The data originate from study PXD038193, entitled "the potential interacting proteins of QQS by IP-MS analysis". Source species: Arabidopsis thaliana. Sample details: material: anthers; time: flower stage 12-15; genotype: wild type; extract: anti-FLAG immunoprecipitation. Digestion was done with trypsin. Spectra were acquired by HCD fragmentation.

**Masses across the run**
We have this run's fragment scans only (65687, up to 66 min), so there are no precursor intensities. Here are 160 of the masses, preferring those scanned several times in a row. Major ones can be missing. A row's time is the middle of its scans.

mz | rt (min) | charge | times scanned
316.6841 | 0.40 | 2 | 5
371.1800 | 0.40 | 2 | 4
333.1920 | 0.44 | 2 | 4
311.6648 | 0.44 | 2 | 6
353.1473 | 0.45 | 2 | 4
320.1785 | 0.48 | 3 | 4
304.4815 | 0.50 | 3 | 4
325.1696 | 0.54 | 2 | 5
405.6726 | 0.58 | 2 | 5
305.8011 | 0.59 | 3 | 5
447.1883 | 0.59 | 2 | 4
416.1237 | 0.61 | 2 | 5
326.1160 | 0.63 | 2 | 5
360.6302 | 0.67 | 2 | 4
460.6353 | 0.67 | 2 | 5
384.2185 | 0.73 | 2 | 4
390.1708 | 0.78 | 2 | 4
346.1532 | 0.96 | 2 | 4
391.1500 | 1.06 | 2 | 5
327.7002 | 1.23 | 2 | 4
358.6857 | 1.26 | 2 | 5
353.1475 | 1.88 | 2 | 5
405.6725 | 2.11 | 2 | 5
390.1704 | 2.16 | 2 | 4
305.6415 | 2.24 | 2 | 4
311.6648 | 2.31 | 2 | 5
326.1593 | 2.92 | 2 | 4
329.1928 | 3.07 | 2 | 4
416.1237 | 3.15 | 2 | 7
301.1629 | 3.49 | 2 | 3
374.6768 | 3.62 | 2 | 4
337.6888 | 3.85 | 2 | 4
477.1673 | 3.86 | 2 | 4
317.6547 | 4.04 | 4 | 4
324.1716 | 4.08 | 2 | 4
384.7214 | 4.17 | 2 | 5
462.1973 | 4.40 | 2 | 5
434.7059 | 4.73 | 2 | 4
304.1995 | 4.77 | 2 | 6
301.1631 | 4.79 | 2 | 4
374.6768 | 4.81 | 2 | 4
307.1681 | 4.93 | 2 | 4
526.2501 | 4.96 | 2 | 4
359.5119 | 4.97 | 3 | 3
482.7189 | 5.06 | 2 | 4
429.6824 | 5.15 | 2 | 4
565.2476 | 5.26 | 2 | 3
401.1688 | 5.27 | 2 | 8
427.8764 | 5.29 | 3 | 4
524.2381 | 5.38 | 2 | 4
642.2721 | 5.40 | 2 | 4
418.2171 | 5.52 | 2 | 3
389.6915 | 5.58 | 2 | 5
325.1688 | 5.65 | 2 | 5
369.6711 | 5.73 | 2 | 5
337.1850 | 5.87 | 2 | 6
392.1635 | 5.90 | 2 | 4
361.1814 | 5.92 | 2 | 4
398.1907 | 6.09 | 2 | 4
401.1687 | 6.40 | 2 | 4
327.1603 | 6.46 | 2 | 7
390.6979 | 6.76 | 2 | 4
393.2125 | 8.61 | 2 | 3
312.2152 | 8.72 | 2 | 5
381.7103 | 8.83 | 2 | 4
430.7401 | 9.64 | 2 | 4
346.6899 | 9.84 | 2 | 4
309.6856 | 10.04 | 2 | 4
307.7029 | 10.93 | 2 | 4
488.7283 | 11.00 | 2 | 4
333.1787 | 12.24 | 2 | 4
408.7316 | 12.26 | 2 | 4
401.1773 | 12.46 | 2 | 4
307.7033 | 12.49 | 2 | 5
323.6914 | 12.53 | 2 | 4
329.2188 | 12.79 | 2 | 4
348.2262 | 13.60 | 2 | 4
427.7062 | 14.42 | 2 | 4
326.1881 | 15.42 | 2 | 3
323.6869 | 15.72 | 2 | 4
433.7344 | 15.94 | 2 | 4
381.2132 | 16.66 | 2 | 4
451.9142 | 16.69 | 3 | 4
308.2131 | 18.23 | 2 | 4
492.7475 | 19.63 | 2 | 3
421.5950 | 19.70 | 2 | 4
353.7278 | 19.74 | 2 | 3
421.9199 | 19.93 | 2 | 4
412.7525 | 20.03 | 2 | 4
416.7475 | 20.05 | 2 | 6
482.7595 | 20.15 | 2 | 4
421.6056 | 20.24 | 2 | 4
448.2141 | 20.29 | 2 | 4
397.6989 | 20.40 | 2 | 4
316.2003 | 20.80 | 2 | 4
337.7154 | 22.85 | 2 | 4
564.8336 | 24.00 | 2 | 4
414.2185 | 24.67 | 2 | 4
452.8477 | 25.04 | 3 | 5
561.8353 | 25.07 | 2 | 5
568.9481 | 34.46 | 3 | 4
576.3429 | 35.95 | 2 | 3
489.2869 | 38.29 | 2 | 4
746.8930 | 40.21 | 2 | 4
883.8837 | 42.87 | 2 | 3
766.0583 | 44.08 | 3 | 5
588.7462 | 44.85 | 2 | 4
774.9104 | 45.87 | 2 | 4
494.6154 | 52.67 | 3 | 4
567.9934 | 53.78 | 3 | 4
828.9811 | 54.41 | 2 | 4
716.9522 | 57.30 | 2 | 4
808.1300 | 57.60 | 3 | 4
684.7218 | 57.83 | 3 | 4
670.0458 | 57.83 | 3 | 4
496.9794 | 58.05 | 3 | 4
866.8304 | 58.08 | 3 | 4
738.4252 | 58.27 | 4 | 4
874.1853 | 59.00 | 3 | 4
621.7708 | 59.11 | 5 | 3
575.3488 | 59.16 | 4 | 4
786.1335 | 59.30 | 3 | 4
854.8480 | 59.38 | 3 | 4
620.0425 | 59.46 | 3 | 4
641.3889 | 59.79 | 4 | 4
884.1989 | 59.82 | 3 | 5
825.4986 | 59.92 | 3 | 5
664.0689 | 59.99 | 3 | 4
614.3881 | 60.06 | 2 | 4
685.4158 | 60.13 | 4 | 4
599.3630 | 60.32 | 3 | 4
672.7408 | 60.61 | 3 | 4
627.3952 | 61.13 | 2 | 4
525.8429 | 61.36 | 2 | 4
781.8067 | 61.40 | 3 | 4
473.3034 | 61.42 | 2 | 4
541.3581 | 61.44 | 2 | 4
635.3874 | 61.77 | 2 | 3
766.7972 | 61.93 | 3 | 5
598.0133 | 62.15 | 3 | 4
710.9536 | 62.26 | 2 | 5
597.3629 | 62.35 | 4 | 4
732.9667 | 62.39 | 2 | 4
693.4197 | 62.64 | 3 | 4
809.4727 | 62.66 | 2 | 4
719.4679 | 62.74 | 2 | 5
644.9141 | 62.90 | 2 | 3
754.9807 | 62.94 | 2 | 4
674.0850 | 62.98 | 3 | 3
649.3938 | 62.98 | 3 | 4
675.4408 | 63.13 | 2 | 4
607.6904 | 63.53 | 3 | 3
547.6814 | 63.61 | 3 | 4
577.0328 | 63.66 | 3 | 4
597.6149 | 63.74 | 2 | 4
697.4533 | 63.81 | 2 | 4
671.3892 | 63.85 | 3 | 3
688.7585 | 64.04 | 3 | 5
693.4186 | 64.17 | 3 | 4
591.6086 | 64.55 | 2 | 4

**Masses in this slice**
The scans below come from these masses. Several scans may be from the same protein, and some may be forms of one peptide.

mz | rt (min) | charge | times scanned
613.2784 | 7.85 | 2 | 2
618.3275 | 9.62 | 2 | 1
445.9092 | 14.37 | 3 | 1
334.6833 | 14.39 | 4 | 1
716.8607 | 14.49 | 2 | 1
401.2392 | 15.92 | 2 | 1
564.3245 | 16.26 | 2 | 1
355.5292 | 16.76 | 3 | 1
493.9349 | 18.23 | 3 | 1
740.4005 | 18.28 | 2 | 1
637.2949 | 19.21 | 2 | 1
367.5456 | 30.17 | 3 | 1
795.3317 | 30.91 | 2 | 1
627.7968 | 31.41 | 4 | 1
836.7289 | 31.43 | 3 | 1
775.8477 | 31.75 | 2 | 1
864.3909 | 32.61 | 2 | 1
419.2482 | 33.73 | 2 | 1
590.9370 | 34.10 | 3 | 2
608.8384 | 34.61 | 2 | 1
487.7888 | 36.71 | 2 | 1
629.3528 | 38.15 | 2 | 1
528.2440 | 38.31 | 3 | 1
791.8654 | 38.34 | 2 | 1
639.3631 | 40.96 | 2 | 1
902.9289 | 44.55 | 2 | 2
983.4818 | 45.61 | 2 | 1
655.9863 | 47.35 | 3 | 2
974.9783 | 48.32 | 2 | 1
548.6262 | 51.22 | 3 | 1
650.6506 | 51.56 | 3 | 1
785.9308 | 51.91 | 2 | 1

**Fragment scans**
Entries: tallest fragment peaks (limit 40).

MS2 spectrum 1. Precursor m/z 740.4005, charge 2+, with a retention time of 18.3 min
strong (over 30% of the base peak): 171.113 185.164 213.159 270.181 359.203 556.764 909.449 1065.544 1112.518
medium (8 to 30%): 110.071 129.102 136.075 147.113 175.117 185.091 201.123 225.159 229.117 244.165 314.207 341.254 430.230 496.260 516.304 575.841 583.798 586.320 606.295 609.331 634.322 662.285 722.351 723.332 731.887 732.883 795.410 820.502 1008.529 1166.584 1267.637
Identified fragments: 110.071 -> immonium H | 175.117 -> y1 | 185.091 -> internal-PS | 185.164 -> a2 | 213.159 -> b2 | 314.207 -> b3 | 359.203 -> y3 | 496.260 -> y4 | 583.798 -> y11^2 | 634.322 -> y12^2 | 731.887 -> precursor-17^2 | 795.410 -> y7 | 909.449 -> y8 | 1008.529 -> y9 | 1065.544 -> y10 | 1166.584 -> y11 | 1267.637 -> y12
Peptide call: VLTTGVNGELHPSR [99%]
Source protein: Phenylalanine ammonia-lyase 1 (PAL1, P35510)

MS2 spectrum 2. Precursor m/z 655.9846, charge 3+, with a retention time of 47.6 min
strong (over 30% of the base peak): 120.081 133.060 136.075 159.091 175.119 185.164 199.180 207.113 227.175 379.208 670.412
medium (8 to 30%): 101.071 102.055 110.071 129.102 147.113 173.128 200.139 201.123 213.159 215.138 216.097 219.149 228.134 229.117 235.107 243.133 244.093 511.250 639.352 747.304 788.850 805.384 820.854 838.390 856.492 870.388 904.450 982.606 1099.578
Identified fragments: 102.055 -> immonium E | 110.071 -> immonium H | 120.081 -> immonium F | 175.119 -> y1 | 199.180 -> a2 | 227.175 -> b2 | 379.208 -> y3 | 788.850 -> y14-64^2 | 820.854 -> y14^2 | 838.390 -> y15-64^2 | 870.388 -> y15^2
Peptide call: ILVFDEADHM[+15.9949]LATDGFR [90%]
Source protein: DEAD-box ATP-dependent RNA helicase 38 (RH38, Q93ZG7)

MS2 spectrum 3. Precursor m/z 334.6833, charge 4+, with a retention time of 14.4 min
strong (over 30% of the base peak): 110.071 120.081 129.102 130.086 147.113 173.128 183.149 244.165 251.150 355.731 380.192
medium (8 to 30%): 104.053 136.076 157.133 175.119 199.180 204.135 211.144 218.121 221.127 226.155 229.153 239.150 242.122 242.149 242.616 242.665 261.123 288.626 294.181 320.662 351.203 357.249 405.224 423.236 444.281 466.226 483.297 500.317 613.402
Identified fragments: 104.053 -> immonium M | 110.071 -> immonium H | 129.102 -> y1-18 | 130.086 -> y1-17 | 147.113 -> y1 | 226.155 -> y2-18 | 242.149 -> y4-17^2 | 244.165 -> y2 | 251.150 -> b2 | 355.731 -> y6^2 | 380.192 -> b3 | 500.317 -> y4 | 613.402 -> y5
Peptide call: LHEMDPLQKPK [99%]
Source protein: Phenylalanine ammonia-lyase 1 (PAL1, P35510) (or a close relative)

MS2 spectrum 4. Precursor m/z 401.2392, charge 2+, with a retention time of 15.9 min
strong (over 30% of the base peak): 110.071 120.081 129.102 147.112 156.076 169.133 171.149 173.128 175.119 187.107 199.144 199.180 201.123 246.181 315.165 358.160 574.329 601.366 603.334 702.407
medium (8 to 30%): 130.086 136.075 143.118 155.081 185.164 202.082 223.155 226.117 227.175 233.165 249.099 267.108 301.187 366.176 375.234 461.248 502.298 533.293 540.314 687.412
Identified fragments: 129.102 -> y1-18 | 130.086 -> y1-17 | 147.112 -> y1 | 171.149 -> a2 | 199.144 -> b2 | 246.181 -> y2 | 358.160 -> internal-LED | 603.334 -> y5 | 702.407 -> y6
Peptide call: VVLEDVK [95%]
Source protein: Riboflavin synthase (AT9943_LOCUS7240, A0A7G2E9R5)

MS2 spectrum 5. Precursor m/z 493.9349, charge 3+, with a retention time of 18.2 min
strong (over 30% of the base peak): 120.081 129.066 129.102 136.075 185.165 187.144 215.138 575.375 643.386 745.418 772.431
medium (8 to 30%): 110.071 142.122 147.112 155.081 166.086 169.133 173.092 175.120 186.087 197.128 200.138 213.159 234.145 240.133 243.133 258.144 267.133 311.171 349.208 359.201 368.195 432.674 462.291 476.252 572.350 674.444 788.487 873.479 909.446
Same neutral mass as scan 1, in a different charge state and at about the same time. Shared peaks include scan 1's b2, y1, y3 and y8.
Identified fragments: 110.071 -> immonium H | 175.120 -> y1 | 185.165 -> a2 | 213.159 -> b2 | 359.201 -> y3 | 909.446 -> y8
Peptide call: VLTTGVNGELHPSR [90%]
Source protein: Phenylalanine ammonia-lyase 1 (PAL1, P35510)
Probably co-isolated: LTEANALVR/2 at m/z 493.79, with 215.138 -> b2 | 572.350 -> y5 | 643.386 -> y6 | 772.431 -> y7 | 873.479 -> y8

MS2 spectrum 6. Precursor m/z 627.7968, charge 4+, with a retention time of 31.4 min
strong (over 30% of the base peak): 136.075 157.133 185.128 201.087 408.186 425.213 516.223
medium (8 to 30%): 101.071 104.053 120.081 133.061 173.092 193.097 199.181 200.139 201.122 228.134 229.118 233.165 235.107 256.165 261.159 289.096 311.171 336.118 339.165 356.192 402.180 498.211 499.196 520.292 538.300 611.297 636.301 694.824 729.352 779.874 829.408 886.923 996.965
Identified fragments: 104.053 -> immonium M | 136.075 -> immonium Y | 157.133 -> a2 | 173.092 -> internal-AE-28 | 185.128 -> b2 | 200.139 -> internal-NL-28 | 201.087 -> internal-AE | 201.122 -> internal-VT | 228.134 -> internal-NL | 256.165 -> b3 | 336.118 -> internal-GYD | 425.213 -> internal-TSVH | 636.301 -> y11^2 | 729.352 -> y13^2 | 779.874 -> y14^2 | 829.408 -> y15^2 | 886.923 -> y16^2 | 996.965 -> y18^2
Peptide call: ALAEMGYDVTSVHGNLTESDRDK [90%]
Source protein: DEAD-box ATP-dependent RNA helicase 38 (RH38, Q93ZG7)

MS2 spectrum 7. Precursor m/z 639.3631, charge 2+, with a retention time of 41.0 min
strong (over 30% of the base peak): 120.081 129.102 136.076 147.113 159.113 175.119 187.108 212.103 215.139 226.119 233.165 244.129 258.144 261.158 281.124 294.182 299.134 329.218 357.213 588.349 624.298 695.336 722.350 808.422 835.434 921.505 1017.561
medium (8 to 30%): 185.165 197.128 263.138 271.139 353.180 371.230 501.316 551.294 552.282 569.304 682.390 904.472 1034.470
Identified fragments: 120.081 -> immonium F | 129.102 -> y1-18 | 147.113 -> y1 | 159.113 -> a2 | 187.108 -> b2 | 226.119 -> b3-18 | 244.129 -> b3 | 258.144 -> internal-SGL | 294.182 -> y2 | 329.218 -> a4 | 357.213 -> b4 | 371.230 -> internal-SGLI | 624.298 -> y6 | 695.336 -> y7 | 808.422 -> y8 | 904.472 -> y9-17 | 921.505 -> y9 | 1017.561 -> y10-17
Peptide call: VSGLILAGSADFK [90%]
Source protein: Eukaryotic peptide chain release factor subunit 1-2 (ERF1-2, Q9LPV8) (or a close relative)

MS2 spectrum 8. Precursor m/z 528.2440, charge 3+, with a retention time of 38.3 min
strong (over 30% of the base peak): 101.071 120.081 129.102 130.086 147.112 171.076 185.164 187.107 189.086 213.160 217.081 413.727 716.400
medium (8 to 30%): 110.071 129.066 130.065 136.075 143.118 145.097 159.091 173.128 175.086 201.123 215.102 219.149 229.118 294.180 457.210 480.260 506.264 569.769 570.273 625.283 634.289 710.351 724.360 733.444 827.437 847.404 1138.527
Identified fragments: 110.071 -> immonium H | 120.081 -> immonium F | 129.102 -> y1-18 | 130.086 -> y1-17 | 147.112 -> y1 | 159.091 -> immonium W | 187.107 -> internal-DV-28 | 189.086 -> a2 | 201.123 -> internal-VE-28 | 215.102 -> internal-DV | 217.081 -> b2 | 229.118 -> internal-VE | 294.180 -> y2 | 480.260 -> y3 | 569.769 -> y9^2 | 570.273 -> y9^2 M+1 | 625.283 -> y10-18^2 | 634.289 -> y10^2 | 710.351 -> y5 | 847.404 -> y6 | 1138.527 -> y9
Peptide call: TDVEGSFHTEWFK [99%]
Source protein: 6-phosphogluconate dehydrogenase, decarboxylating 2 (PGD2, Q9FWA3)

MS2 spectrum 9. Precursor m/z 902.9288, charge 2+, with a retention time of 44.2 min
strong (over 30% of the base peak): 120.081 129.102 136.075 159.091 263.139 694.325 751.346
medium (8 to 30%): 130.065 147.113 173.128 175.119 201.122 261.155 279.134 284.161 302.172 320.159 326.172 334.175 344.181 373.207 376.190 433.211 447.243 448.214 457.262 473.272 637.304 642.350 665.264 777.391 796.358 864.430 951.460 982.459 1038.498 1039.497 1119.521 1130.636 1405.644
Identified fragments: 120.081 -> immonium F | 129.102 -> y1-18 | 147.113 -> y1 | 159.091 -> immonium W | 173.128 -> a2 | 201.122 -> b2 | 261.155 -> y2 | 334.175 -> internal-SVF | 448.214 -> y7^2 | 796.358 -> y6 | 982.459 -> y8 | 1119.521 -> y9
Peptide call: LSNEELHSVFSDWNK [99%]
Source protein: 6-phosphogluconate dehydrogenase, decarboxylating 2 (PGD2, Q9FWA3)

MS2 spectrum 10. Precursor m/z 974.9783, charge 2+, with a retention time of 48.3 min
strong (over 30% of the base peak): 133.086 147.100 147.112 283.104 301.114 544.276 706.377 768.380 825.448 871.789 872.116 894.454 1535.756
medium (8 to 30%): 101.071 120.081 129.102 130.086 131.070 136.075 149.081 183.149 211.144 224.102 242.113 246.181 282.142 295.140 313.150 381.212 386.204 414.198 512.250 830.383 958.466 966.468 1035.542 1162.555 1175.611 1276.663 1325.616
Identified fragments: 120.081 -> immonium F | 129.102 -> y1-18 | 130.086 -> y1-17 | 136.075 -> immonium Y | 147.112 -> y1 | 183.149 -> internal-LP-28 | 211.144 -> internal-LP | 246.181 -> y2 | 283.104 -> b3-18 | 301.114 -> b3 | 386.204 -> a4 | 414.198 -> b4 | 706.377 -> y6 | 768.380 -> y13^2 | 958.466 -> y8 | 966.468 -> precursor-17^2 | 1162.555 -> y10 | 1325.616 -> y11 | 1535.756 -> y13
Peptide call: EGNLPLYGFHDPESFVK [99%]
Source protein: 6-phosphogluconate dehydrogenase, decarboxylating 2 (PGD2, Q9FWA3)

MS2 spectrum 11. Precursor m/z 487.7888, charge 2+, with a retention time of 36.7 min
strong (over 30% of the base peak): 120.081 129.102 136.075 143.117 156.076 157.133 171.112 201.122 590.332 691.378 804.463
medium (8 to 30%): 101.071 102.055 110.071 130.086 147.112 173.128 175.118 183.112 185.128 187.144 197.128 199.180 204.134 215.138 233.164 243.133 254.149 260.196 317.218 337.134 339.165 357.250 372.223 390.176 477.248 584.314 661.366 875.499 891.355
Identified fragments: 129.102 -> y1-18 | 130.086 -> y1-17 | 143.117 -> a2 | 147.112 -> y1 | 157.133 -> internal-AL-28 | 171.112 -> b2 | 185.128 -> internal-AL | 187.144 -> internal-LT-28 | 197.128 -> internal-LT-18 | 204.134 -> y2 | 215.138 -> internal-LT | 317.218 -> y3 | 477.248 -> y4 | 590.332 -> y5 | 691.378 -> y6 | 804.463 -> y7 | 875.499 -> y8
Peptide call: VALTLC[+57.0215]LGK [85%]; VAITLC[+57.0215]LGK [10%]
Leucine and isoleucine cannot be told apart here.
Source protein: ABC transporter E family member 2 (ABCE2, Q8LPJ4) (or a close relative)

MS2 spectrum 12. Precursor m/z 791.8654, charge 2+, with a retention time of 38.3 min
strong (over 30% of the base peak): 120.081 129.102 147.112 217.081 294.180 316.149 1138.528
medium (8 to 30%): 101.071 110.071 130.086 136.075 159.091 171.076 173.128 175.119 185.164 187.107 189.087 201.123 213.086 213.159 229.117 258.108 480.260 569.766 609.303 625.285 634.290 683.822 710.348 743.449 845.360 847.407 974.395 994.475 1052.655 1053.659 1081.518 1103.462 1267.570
The same neutral mass as scan 8, at another charge and at about the same time. Shared peaks include that scan's y1, y2, y3, y5, y6, y9, y9^2 and y10^2.
Identified fragments: 110.071 -> immonium H | 120.081 -> immonium F | 129.102 -> y1-18 | 130.086 -> y1-17 | 147.112 -> y1 | 159.091 -> immonium W | 189.087 -> a2 | 201.123 -> internal-VE-28 | 217.081 -> b2 | 229.117 -> internal-VE | 294.180 -> y2 | 316.149 -> b3 | 480.260 -> y3 | 569.766 -> y9^2 | 609.303 -> y4 | 625.285 -> y10-18^2 | 634.290 -> y10^2 | 683.822 -> y11^2 | 710.348 -> y5 | 847.407 -> y6 | 994.475 -> y7 | 1103.462 -> b10 | 1138.528 -> y9 | 1267.570 -> y10
Peptide call: TDVEGSFHTEWFK [99%]
Source protein: 6-phosphogluconate dehydrogenase, decarboxylating 2 (PGD2, Q9FWA3)

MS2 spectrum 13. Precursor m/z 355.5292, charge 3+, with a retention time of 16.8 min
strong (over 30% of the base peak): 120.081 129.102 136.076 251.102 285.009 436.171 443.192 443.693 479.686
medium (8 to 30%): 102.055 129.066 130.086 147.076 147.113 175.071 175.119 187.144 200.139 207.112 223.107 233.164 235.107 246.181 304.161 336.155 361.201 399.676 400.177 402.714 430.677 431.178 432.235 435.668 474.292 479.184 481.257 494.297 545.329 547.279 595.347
Identified fragments: 102.055 -> immonium E | 120.081 -> immonium F | 175.119 -> y1 | 233.164 -> a2 | 304.161 -> y2 | 402.714 -> y7^2 | 547.279 -> y4
Peptide call: FLSGLKDER [98%]
Source protein: 6-phosphogluconate dehydrogenase, decarboxylating 2 (PGD2, Q9FWA3)

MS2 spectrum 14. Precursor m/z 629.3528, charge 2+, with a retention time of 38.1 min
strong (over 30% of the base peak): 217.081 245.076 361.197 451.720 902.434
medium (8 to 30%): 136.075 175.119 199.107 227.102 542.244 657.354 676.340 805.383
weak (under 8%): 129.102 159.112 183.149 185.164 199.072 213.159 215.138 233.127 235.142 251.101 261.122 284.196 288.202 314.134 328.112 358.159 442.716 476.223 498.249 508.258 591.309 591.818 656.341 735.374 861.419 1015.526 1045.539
Identified fragments: 175.119 -> y1 | 185.164 -> a2 | 213.159 -> b2 | 284.196 -> b3 | 288.202 -> y2 | 861.419 -> y7 | 1045.539 -> y9
Peptide call: LVAIC[+57.0215]QAVDLR [35%]; LVALC[+57.0215]QAVDLR [20%]
Leucine and isoleucine cannot be told apart here.
Source protein: Phenylalanine ammonia-lyase 1 (PAL1, P35510) (or a close relative), if the peptide is right

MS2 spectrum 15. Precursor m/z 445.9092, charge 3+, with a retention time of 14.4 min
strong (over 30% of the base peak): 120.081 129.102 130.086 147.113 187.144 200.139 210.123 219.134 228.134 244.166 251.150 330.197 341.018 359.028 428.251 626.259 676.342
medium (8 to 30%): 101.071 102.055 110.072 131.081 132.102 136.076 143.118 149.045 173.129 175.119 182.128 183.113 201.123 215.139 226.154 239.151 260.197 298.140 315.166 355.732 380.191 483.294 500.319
Same neutral mass as scan 3, in a different charge state and at about the same time. Shared peaks include scan 3's b2, b3, y1, y2, y4 and y6^2.
Identified fragments: 101.071 -> immonium Q | 102.055 -> immonium E | 110.072 -> immonium H | 129.102 -> y1-18 | 130.086 -> y1-17 | 147.113 -> y1 | 226.154 -> y2-18 | 244.166 -> y2 | 251.150 -> b2 | 355.732 -> y6^2 | 380.191 -> b3 | 483.294 -> y4-17 | 500.319 -> y4 | 626.259 -> b5
Peptide call: LHEMDPLQKPK [99%]
Source protein: Phenylalanine ammonia-lyase 1 (PAL1, P35510) (or a close relative)

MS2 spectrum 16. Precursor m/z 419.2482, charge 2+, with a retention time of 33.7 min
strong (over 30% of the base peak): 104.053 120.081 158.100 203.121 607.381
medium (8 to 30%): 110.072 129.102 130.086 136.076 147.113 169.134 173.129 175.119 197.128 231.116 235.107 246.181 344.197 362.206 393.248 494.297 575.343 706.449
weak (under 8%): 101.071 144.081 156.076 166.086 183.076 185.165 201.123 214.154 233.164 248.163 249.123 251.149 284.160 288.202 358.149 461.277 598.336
Identified fragments: 104.053 -> immonium M | 120.081 -> immonium F | 129.102 -> y1-18 | 130.086 -> y1-17 | 147.113 -> y1 | 203.121 -> a2 | 231.116 -> b2 | 246.181 -> y2 | 249.123 -> internal-TF | 344.197 -> b3 | 362.206 -> internal-ITF | 393.248 -> y3 | 461.277 -> internal-VITF | 494.297 -> y4 | 607.381 -> y5 | 706.449 -> y6
Peptide call: MVITFVK [99%]
Source protein: DUF1216 domain-containing protein (At3g28790, A0A654FGT3)

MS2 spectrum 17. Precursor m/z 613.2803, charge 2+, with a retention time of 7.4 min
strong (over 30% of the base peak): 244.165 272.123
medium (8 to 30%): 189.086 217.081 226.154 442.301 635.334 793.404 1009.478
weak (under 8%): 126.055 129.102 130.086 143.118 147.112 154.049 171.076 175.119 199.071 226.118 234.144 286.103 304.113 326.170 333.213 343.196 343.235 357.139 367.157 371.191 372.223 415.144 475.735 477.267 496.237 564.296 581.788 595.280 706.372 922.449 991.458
Identified fragments: 129.102 -> y1-18 | 130.086 -> y1-17 | 147.112 -> y1 | 189.086 -> a2 | 199.071 -> b2-18 | 217.081 -> b2 | 234.144 -> y2 | 286.103 -> b3-18 | 304.113 -> b3 | 333.213 -> y3 | 415.144 -> b4-18 | 477.267 -> y5 | 496.237 -> y11-18^2 | 564.296 -> y6 | 635.334 -> y7 | 706.372 -> y8 | 793.404 -> y9 | 922.449 -> y10 | 991.458 -> y11-18 | 1009.478 -> y11
Peptide call: SESESAASGSVSK [99%]
Source protein: DUF1216 domain-containing protein (At3g28790, A0A654FGT3)

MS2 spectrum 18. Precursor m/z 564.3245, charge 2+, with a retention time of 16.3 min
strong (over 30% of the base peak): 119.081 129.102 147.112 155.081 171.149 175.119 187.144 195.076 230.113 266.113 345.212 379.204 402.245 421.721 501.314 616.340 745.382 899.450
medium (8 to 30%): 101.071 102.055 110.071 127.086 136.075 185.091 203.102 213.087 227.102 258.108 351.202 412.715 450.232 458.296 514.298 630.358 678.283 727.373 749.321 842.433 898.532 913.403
Identified fragments: 101.071 -> immonium Q | 129.102 -> y1-18 | 147.112 -> y1 | 213.087 -> b2-17 | 230.113 -> b2 | 345.212 -> y3 | 458.296 -> y4 | 898.532 -> y8
Peptide call: TQQNVVIPTK [75%]
Source protein: Riboflavin synthase (AT9943_LOCUS7240, A0A7G2E9R5), if the peptide is right

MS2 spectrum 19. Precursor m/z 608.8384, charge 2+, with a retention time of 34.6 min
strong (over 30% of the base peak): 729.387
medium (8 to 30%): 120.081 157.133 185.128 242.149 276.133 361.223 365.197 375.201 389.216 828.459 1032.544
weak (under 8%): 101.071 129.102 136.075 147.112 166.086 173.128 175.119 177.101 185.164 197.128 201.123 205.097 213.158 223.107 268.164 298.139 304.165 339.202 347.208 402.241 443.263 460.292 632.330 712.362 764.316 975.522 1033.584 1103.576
Identified fragments: 120.081 -> immonium F | 157.133 -> a2 | 175.119 -> y1 | 177.101 -> internal-GF-28 | 185.128 -> b2 | 197.128 -> internal-VP | 205.097 -> internal-GF | 242.149 -> b3 | 276.133 -> internal-AGF | 304.165 -> internal-GFV | 361.223 -> a4 | 365.197 -> y6^2 | 375.201 -> internal-AGFV | 389.216 -> b4 | 402.241 -> y3 | 632.330 -> y5 | 712.362 -> y6-17 | 729.387 -> y6 | 828.459 -> y7 | 975.522 -> y8 | 1032.544 -> y9 | 1103.576 -> y10
Peptide call: LAGFVPTENLR [99%]
Source protein: ABC transporter E family member 2 (ABCE2, Q8LPJ4)

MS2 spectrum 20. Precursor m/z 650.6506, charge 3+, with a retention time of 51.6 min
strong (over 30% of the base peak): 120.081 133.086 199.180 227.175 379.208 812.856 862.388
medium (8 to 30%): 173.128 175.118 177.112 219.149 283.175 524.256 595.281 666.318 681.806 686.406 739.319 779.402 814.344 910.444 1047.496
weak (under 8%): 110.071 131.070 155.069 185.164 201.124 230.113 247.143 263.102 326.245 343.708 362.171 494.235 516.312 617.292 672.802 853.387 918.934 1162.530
Against scan 2, this peptide measures about 16.00 Da lighter. Recurring here: scan 2's b2, y1 and y3. Shifted by that mass, divided by the ion's charge: scan 2's y14^2 to 812.856, y15^2 to 862.388.
Identified fragments: 110.071 -> immonium H | 120.081 -> immonium F | 175.118 -> y1 | 199.180 -> a2 | 219.149 -> internal-VF-28 | 227.175 -> b2 | 247.143 -> internal-VF | 263.102 -> internal-FD | 326.245 -> b3 | 362.171 -> internal-VFD | 379.208 -> y3 | 494.235 -> y4 | 524.256 -> y9^2 | 595.281 -> y5 | 617.292 -> y11^2 | 666.318 -> y6 | 672.802 -> y12-18^2 | 681.806 -> y12^2 | 739.319 -> y13^2 | 779.402 -> y7 | 812.856 -> y14^2 | 853.387 -> y15-18^2 | 862.388 -> y15^2 | 910.444 -> y8 | 918.934 -> y16^2 | 1047.496 -> y9 | 1162.530 -> y10
Peptide call: ILVFDEADHMLATDGFR [99%]
Source protein: DEAD-box ATP-dependent RNA helicase 38 (RH38, Q93ZG7)

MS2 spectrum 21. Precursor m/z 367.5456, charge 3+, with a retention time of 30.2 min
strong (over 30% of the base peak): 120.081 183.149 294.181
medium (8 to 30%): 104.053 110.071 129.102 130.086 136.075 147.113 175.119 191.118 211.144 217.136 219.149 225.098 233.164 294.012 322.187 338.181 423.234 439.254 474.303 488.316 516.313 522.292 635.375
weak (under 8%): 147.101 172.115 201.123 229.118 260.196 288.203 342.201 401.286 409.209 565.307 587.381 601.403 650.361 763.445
Identified fragments: 110.071 -> immonium H | 120.081 -> immonium F | 175.119 -> y1 | 201.123 -> b2 | 322.187 -> y2 | 338.181 -> b3 | 423.234 -> y3 | 565.307 -> b5 | 650.361 -> y5 | 763.445 -> y6
Peptide call: LSHLNITFR [99%]
Source protein: ABC transporter E family member 2 (ABCE2, Q8LPJ4) (or a close relative)

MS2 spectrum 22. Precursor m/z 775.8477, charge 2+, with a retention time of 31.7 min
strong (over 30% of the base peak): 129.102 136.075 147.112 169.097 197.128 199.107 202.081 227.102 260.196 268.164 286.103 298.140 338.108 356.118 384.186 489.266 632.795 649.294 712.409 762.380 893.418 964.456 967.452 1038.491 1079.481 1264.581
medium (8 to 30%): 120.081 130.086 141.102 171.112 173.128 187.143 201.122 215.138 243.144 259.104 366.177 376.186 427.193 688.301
Identified fragments: 129.102 -> y1-18 | 130.086 -> y1-17 | 147.112 -> y1 | 202.081 -> b2 | 259.104 -> b3 | 260.196 -> y2 | 356.118 -> b5-17 | 489.266 -> y5 | 649.294 -> y6 | 762.380 -> y7 | 893.418 -> y8 | 964.456 -> y9 | 1079.481 -> y10
Peptide call: SNGGGVDAMLC[+57.0215]GGDIK [99%]
Source protein: Phenylalanine ammonia-lyase 1 (PAL1, P35510)

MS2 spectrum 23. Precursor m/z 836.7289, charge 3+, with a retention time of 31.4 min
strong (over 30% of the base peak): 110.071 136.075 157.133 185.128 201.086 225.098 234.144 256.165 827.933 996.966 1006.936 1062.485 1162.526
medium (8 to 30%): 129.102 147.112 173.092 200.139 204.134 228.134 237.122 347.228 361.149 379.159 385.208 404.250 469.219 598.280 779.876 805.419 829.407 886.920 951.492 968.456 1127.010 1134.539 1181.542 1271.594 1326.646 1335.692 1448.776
Same neutral mass as scan 6, in a different charge state and at about the same time. Recurring here: that scan's b2, b3, y14^2, y15^2, y16^2 and y18^2.
Identified fragments: 110.071 -> immonium H | 129.102 -> y1-18 | 136.075 -> immonium Y | 147.112 -> y1 | 157.133 -> a2 | 173.092 -> internal-AE-28 | 185.128 -> b2 | 200.139 -> internal-NL-28 | 201.086 -> internal-AE | 228.134 -> internal-NL | 256.165 -> b3 | 385.208 -> b4 | 779.876 -> y14^2 | 829.407 -> y15^2 | 886.920 -> y16^2 | 968.456 -> y17^2 | 996.966 -> y18^2 | 1062.485 -> y19^2 | 1127.010 -> y20^2 | 1134.539 -> y10 | 1162.526 -> y21^2 | 1181.542 -> b22^2 | 1271.594 -> y11
Peptide call: ALAEMGYDVTSVHGNLTESDRDK [99%]
Source protein: DEAD-box ATP-dependent RNA helicase 38 (RH38, Q93ZG7)

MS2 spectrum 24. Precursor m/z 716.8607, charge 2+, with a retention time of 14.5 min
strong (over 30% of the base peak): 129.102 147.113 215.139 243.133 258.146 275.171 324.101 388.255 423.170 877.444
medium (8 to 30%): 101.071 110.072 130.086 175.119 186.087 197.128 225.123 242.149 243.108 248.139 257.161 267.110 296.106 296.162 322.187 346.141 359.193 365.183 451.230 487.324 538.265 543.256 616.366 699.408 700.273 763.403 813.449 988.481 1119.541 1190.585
Identified fragments: 101.071 -> immonium Q | 129.102 -> y1-18 | 130.086 -> y1-17 | 147.113 -> y1 | 186.087 -> internal-AN | 215.139 -> a2 | 225.123 -> b2-18 | 242.149 -> internal-LQ | 243.108 -> internal-NQ | 243.133 -> b2 | 257.161 -> y2-18 | 258.146 -> y2-17 | 275.171 -> y2 | 296.162 -> b3-18 | 388.255 -> y3 | 487.324 -> y4 | 538.265 -> b5-18 | 616.366 -> y5 | 699.408 -> y6-64 | 763.403 -> y6 | 813.449 -> y7-64 | 877.444 -> y7 | 988.481 -> y8-17 | 1119.541 -> y9 | 1190.585 -> y10
Peptide call: ELANQNM[+15.9949]EVLQK [99%]
Source protein: DEAD-box ATP-dependent RNA helicase 38 (RH38, Q93ZG7)

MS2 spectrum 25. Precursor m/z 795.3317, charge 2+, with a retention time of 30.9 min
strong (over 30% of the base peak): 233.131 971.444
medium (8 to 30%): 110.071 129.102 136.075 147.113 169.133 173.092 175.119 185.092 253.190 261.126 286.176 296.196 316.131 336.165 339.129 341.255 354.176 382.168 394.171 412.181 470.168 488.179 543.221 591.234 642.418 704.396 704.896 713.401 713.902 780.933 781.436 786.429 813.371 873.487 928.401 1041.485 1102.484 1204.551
Identified fragments: 129.102 -> y1-18 | 136.075 -> immonium Y | 147.113 -> y1 | 316.131 -> internal-PSM | 339.129 -> b4-18 | 470.168 -> b5-18 | 488.179 -> b5 | 971.444 -> y9 | 1102.484 -> y10
Peptide call: N[+0.9840]GPSMMPGGSYEAYK [60%]
Source protein: 6-phosphogluconate dehydrogenase, decarboxylating 2 (PGD2, Q9FWA3), if the peptide is right

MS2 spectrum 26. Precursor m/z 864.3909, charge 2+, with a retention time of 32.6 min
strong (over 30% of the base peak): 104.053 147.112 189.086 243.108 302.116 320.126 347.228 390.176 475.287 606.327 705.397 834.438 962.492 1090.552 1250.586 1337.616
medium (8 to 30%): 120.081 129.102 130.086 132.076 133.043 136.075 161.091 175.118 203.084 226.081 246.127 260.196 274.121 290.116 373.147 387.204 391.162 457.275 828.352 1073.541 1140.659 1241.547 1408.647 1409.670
Identified fragments: 104.053 -> immonium M | 129.102 -> y1-18 | 130.086 -> y1-17 | 133.043 -> immonium C(cam) | 147.112 -> y1 | 161.091 -> a2 | 189.086 -> b2 | 203.084 -> internal-MA | 260.196 -> y2 | 290.116 -> internal-SMA | 302.116 -> b3-18 | 320.126 -> b3 | 347.228 -> y3 | 391.162 -> b4 | 457.275 -> y4-18 | 475.287 -> y4 | 606.327 -> y5 | 705.397 -> y6 | 834.438 -> y7 | 962.492 -> y8 | 1090.552 -> y9 | 1250.586 -> y10 | 1337.616 -> y11 | 1408.647 -> y12
Peptide call: TSMASC[+57.0215]QQEVMQSLK [99%]
Source protein: DUF1216 domain-containing protein (At3g28790, A0A654FGT3)

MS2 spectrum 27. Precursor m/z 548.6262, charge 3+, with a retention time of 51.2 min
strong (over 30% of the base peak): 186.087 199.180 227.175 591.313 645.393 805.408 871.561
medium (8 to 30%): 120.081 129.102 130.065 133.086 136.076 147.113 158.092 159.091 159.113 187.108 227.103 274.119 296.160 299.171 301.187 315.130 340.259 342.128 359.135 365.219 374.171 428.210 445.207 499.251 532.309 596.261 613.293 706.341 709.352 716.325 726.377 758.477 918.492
Identified fragments: 120.081 -> immonium F | 129.102 -> y1-18 | 147.113 -> y1 | 158.092 -> a2 | 186.087 -> b2 | 199.180 -> internal-LL-28 | 227.103 -> internal-PE | 227.175 -> internal-LL | 296.160 -> y5^2 | 299.171 -> internal-LAN | 315.130 -> b3 | 342.128 -> internal-DPE | 365.219 -> y3 | 374.171 -> internal-PEF | 428.210 -> b4 | 445.207 -> internal-PEFA | 499.251 -> b5 | 591.313 -> y5 | 596.261 -> b6-17 | 613.293 -> b6 | 706.341 -> y6 | 709.352 -> b7-17 | 726.377 -> b7 | 805.408 -> y7 | 918.492 -> y8
Peptide call: NAELANLLVDPEFAK [99%]
Source protein: 6-phosphogluconate dehydrogenase, decarboxylating 2 (PGD2, Q9FWA3)

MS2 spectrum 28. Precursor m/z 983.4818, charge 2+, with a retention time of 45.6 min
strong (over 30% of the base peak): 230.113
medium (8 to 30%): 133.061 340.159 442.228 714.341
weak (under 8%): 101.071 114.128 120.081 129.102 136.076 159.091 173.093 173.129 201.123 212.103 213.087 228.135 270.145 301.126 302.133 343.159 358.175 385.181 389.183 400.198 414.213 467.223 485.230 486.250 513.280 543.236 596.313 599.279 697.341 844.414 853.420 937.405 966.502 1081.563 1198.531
Identified fragments: 101.071 -> immonium Q | 120.081 -> immonium F | 133.061 -> y1 | 136.076 -> immonium Y | 173.093 -> b2 | 212.103 -> y2-18 | 213.087 -> y2-17 | 228.135 -> internal-IN | 230.113 -> y2 | 270.145 -> internal-PAT | 302.133 -> b3 | 340.159 -> y3-18 | 358.175 -> y3 | 486.250 -> b5 | 599.279 -> y6-18 | 697.341 -> b7-18 | 714.341 -> y7 | 844.414 -> b8-18
Peptide call: TAELATQFYINPATSQPN [90%]
Source protein: Eukaryotic peptide chain release factor subunit 1-2 (ERF1-2, Q9LPV8) (or a close relative)

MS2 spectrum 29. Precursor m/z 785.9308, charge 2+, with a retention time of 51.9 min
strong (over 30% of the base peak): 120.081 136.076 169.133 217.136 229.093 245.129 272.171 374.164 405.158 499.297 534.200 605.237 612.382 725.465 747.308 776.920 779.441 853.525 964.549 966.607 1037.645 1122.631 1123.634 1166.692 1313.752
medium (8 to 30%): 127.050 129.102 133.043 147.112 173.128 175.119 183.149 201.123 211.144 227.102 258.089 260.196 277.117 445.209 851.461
Identified fragments: 120.081 -> immonium F | 133.043 -> a1 | 175.119 -> y1 | 183.149 -> internal-LP-28 | 211.144 -> internal-LP | 245.129 -> internal-PF | 258.089 -> b2 | 272.171 -> y2 | 277.117 -> internal-FE | 405.158 -> b3 | 445.209 -> internal-PFEA | 499.297 -> y4 | 534.200 -> b4 | 605.237 -> b5 | 612.382 -> y5 | 725.465 -> y6 | 776.920 -> precursor-18^2 | 853.525 -> y7 | 966.607 -> y8 | 1037.645 -> y9 | 1166.692 -> y10 | 1313.752 -> y11
Peptide call: C[+57.0215]PFEAIQIINLPR [90%]
Source protein: ABC transporter E family member 2 (ABCE2, Q8LPJ4)

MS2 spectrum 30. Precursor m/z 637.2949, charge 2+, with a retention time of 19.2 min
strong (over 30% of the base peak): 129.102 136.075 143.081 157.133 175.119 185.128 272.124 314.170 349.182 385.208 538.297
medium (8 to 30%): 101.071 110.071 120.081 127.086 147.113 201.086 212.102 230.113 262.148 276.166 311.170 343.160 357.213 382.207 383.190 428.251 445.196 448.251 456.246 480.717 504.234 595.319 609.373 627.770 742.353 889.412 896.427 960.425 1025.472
Identified fragments: 120.081 -> immonium F | 157.133 -> a2 | 175.119 -> y1 | 185.128 -> b2 | 262.148 -> y2 | 272.124 -> internal-AEA | 314.170 -> b3 | 349.182 -> y3 | 357.213 -> a4 | 385.208 -> b4 | 445.196 -> y7^2 | 448.251 -> y4 | 480.717 -> y8^2 | 595.319 -> y5 | 742.353 -> y6 | 896.427 -> y8-64 | 960.425 -> y8 | 1025.472 -> y9-64
Peptide call: IAEAM[+15.9949]M[+15.9949]FVSSR [90%]
Source protein: DUF1216 domain-containing protein (At3g28790, A0A654FGT3)

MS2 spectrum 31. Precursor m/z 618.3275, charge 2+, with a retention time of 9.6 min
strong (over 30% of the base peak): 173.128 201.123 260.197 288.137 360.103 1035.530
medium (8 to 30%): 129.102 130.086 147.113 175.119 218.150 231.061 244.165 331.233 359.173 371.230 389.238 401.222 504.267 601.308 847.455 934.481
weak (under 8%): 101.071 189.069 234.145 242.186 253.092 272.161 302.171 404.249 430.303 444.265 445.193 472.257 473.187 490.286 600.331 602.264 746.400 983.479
Identified fragments: 101.071 -> immonium Q | 129.102 -> y1-18 | 130.086 -> y1-17 | 147.113 -> y1 | 173.128 -> a2 | 201.123 -> b2 | 242.186 -> y2-18 | 260.197 -> y2 | 302.171 -> b3 | 371.230 -> y3-18 | 389.238 -> y3 | 490.286 -> y4 | 600.331 -> y5-18 | 746.400 -> y6 | 847.455 -> y7 | 934.481 -> y8 | 1035.530 -> y9
Peptide call: TVTSTQQTELK [99%]
Source protein: DUF1216 domain-containing protein (At3g28790, A0A654FGT3)

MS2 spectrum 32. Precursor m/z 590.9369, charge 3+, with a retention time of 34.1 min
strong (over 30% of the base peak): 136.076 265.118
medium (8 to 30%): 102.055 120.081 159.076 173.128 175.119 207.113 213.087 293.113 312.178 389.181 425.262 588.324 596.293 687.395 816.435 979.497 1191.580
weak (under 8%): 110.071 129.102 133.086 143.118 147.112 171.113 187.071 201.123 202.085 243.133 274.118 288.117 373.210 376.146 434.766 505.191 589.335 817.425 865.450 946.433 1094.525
Identified fragments: 102.055 -> immonium E | 110.071 -> immonium H | 136.076 -> immonium Y | 159.076 -> internal-TG | 175.119 -> y1 | 187.071 -> internal-GE | 213.087 -> internal-PD | 265.118 -> a2 | 288.117 -> internal-ETG | 293.113 -> b2 | 312.178 -> y2 | 376.146 -> b3-18 | 425.262 -> y3 | 505.191 -> internal-EPDY | 588.324 -> y4 | 596.293 -> y9^2 | 687.395 -> y5 | 816.435 -> y6 | 979.497 -> y7 | 1094.525 -> y8 | 1191.580 -> y9
Peptide call: YETGEPDYEVYLHR [99%]
Source protein: DEAD-box ATP-dependent RNA helicase 38 (RH38, Q93ZG7)

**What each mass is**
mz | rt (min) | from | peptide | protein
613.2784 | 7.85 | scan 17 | SESESAASGSVSK | DUF1216 domain-containing protein (A0A654FGT3)
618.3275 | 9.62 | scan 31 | TVTSTQQTELK | DUF1216 domain-containing protein (A0A654FGT3)
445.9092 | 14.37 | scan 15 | LHEMDPLQKPK | PAL1 (or a close relative)
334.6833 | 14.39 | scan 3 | LHEMDPLQKPK | PAL1 (or a close relative)
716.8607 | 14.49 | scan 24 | ELANQNM[+15.9949]EVLQK | RH38
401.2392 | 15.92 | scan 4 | VVLEDVK | Riboflavin synthase (A0A7G2E9R5)
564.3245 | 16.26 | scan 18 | TQQNVVIPTK (uncertain) | Riboflavin synthase (A0A7G2E9R5), if the peptide is right
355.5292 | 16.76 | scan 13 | FLSGLKDER | PGD2
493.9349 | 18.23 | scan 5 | VLTTGVNGELHPSR | PAL1
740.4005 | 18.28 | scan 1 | VLTTGVNGELHPSR | PAL1
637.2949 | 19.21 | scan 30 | IAEAM[+15.9949]M[+15.9949]FVSSR | DUF1216 domain-containing protein (A0A654FGT3)
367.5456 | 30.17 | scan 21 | LSHLNITFR | ABCE2 (or a close relative)
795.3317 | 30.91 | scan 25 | N[+0.9840]GPSMMPGGSYEAYK (uncertain) | PGD2, if the peptide is right
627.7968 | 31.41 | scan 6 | ALAEMGYDVTSVHGNLTESDRDK | RH38
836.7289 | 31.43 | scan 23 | ALAEMGYDVTSVHGNLTESDRDK | RH38
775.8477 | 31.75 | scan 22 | SNGGGVDAMLC[+57.0215]GGDIK | PAL1
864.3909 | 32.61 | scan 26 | TSMASC[+57.0215]QQEVMQSLK | DUF1216 domain-containing protein (A0A654FGT3)
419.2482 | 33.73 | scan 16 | MVITFVK | DUF1216 domain-containing protein (A0A654FGT3)
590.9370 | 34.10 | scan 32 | YETGEPDYEVYLHR | RH38
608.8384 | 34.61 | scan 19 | LAGFVPTENLR | ABCE2
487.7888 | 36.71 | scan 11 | VALTLC[+57.0215]LGK | ABCE2 (or a close relative)
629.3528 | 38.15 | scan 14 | LVAIC[+57.0215]QAVDLR (only a guess) | PAL1 (or a close relative), if the peptide is right
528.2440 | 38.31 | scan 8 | TDVEGSFHTEWFK | PGD2
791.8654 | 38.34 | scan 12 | TDVEGSFHTEWFK | PGD2
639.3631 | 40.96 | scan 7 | VSGLILAGSADFK | ERF1-2 (or a close relative)
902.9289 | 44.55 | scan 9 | LSNEELHSVFSDWNK | PGD2
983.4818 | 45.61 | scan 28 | TAELATQFYINPATSQPN | ERF1-2 (or a close relative)
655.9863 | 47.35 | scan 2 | ILVFDEADHM[+15.9949]LATDGFR | RH38
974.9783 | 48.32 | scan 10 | EGNLPLYGFHDPESFVK | PGD2
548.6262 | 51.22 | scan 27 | NAELANLLVDPEFAK | PGD2
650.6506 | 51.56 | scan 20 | ILVFDEADHMLATDGFR | RH38
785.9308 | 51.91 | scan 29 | C[+57.0215]PFEAIQIINLPR | ABCE2

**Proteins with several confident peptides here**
- Scans 1, 3, 5, 15 and 22: 3 peptides of Phenylalanine ammonia-lyase 1 (PAL1, P35510). These scans cover residues 9-24, 346-356 and 556-569 of its 725 residues. 1 of the peptides could also come from a close relative. Scan 14 may belong here too.
- Scans 2, 6, 20, 23, 24 and 32: 4 peptides of DEAD-box ATP-dependent RNA helicase 38 (RH38, Q93ZG7). These scans cover residues 173-184, 241-257, 359-381 and 421-434 of its 496 residues.
- Scans 7 and 28: 2 peptides of Eukaryotic peptide chain release factor subunit 1-2 (ERF1-2, Q9LPV8). These scans cover residues 202-232 of its 434 residues. Each could also come from a close relative.
- Scans 8, 9, 10, 12, 13 and 27: 5 peptides of 6-phosphogluconate dehydrogenase, decarboxylating 2 (PGD2, Q9FWA3). These scans cover residues 51-67, 215-229, 294-302, 392-406 and 467-479 of its 486 residues. Scan 25 may belong here too.
- Scans 11, 19, 21 and 29: 4 peptides of ABC transporter E family member 2 (ABCE2, Q8LPJ4). These scans cover residues 65-77, 313-323, 476-484 and 565-573 of its 605 residues. 2 of the peptides could also come from a close relative.
- Scans 16, 17, 26, 30 and 31: 5 peptides of DUF1216 domain-containing protein (At3g28790, A0A654FGT3). These scans cover residues 162-168, 339-351, 506-516, 525-539 and 553-563 of its 608 residues.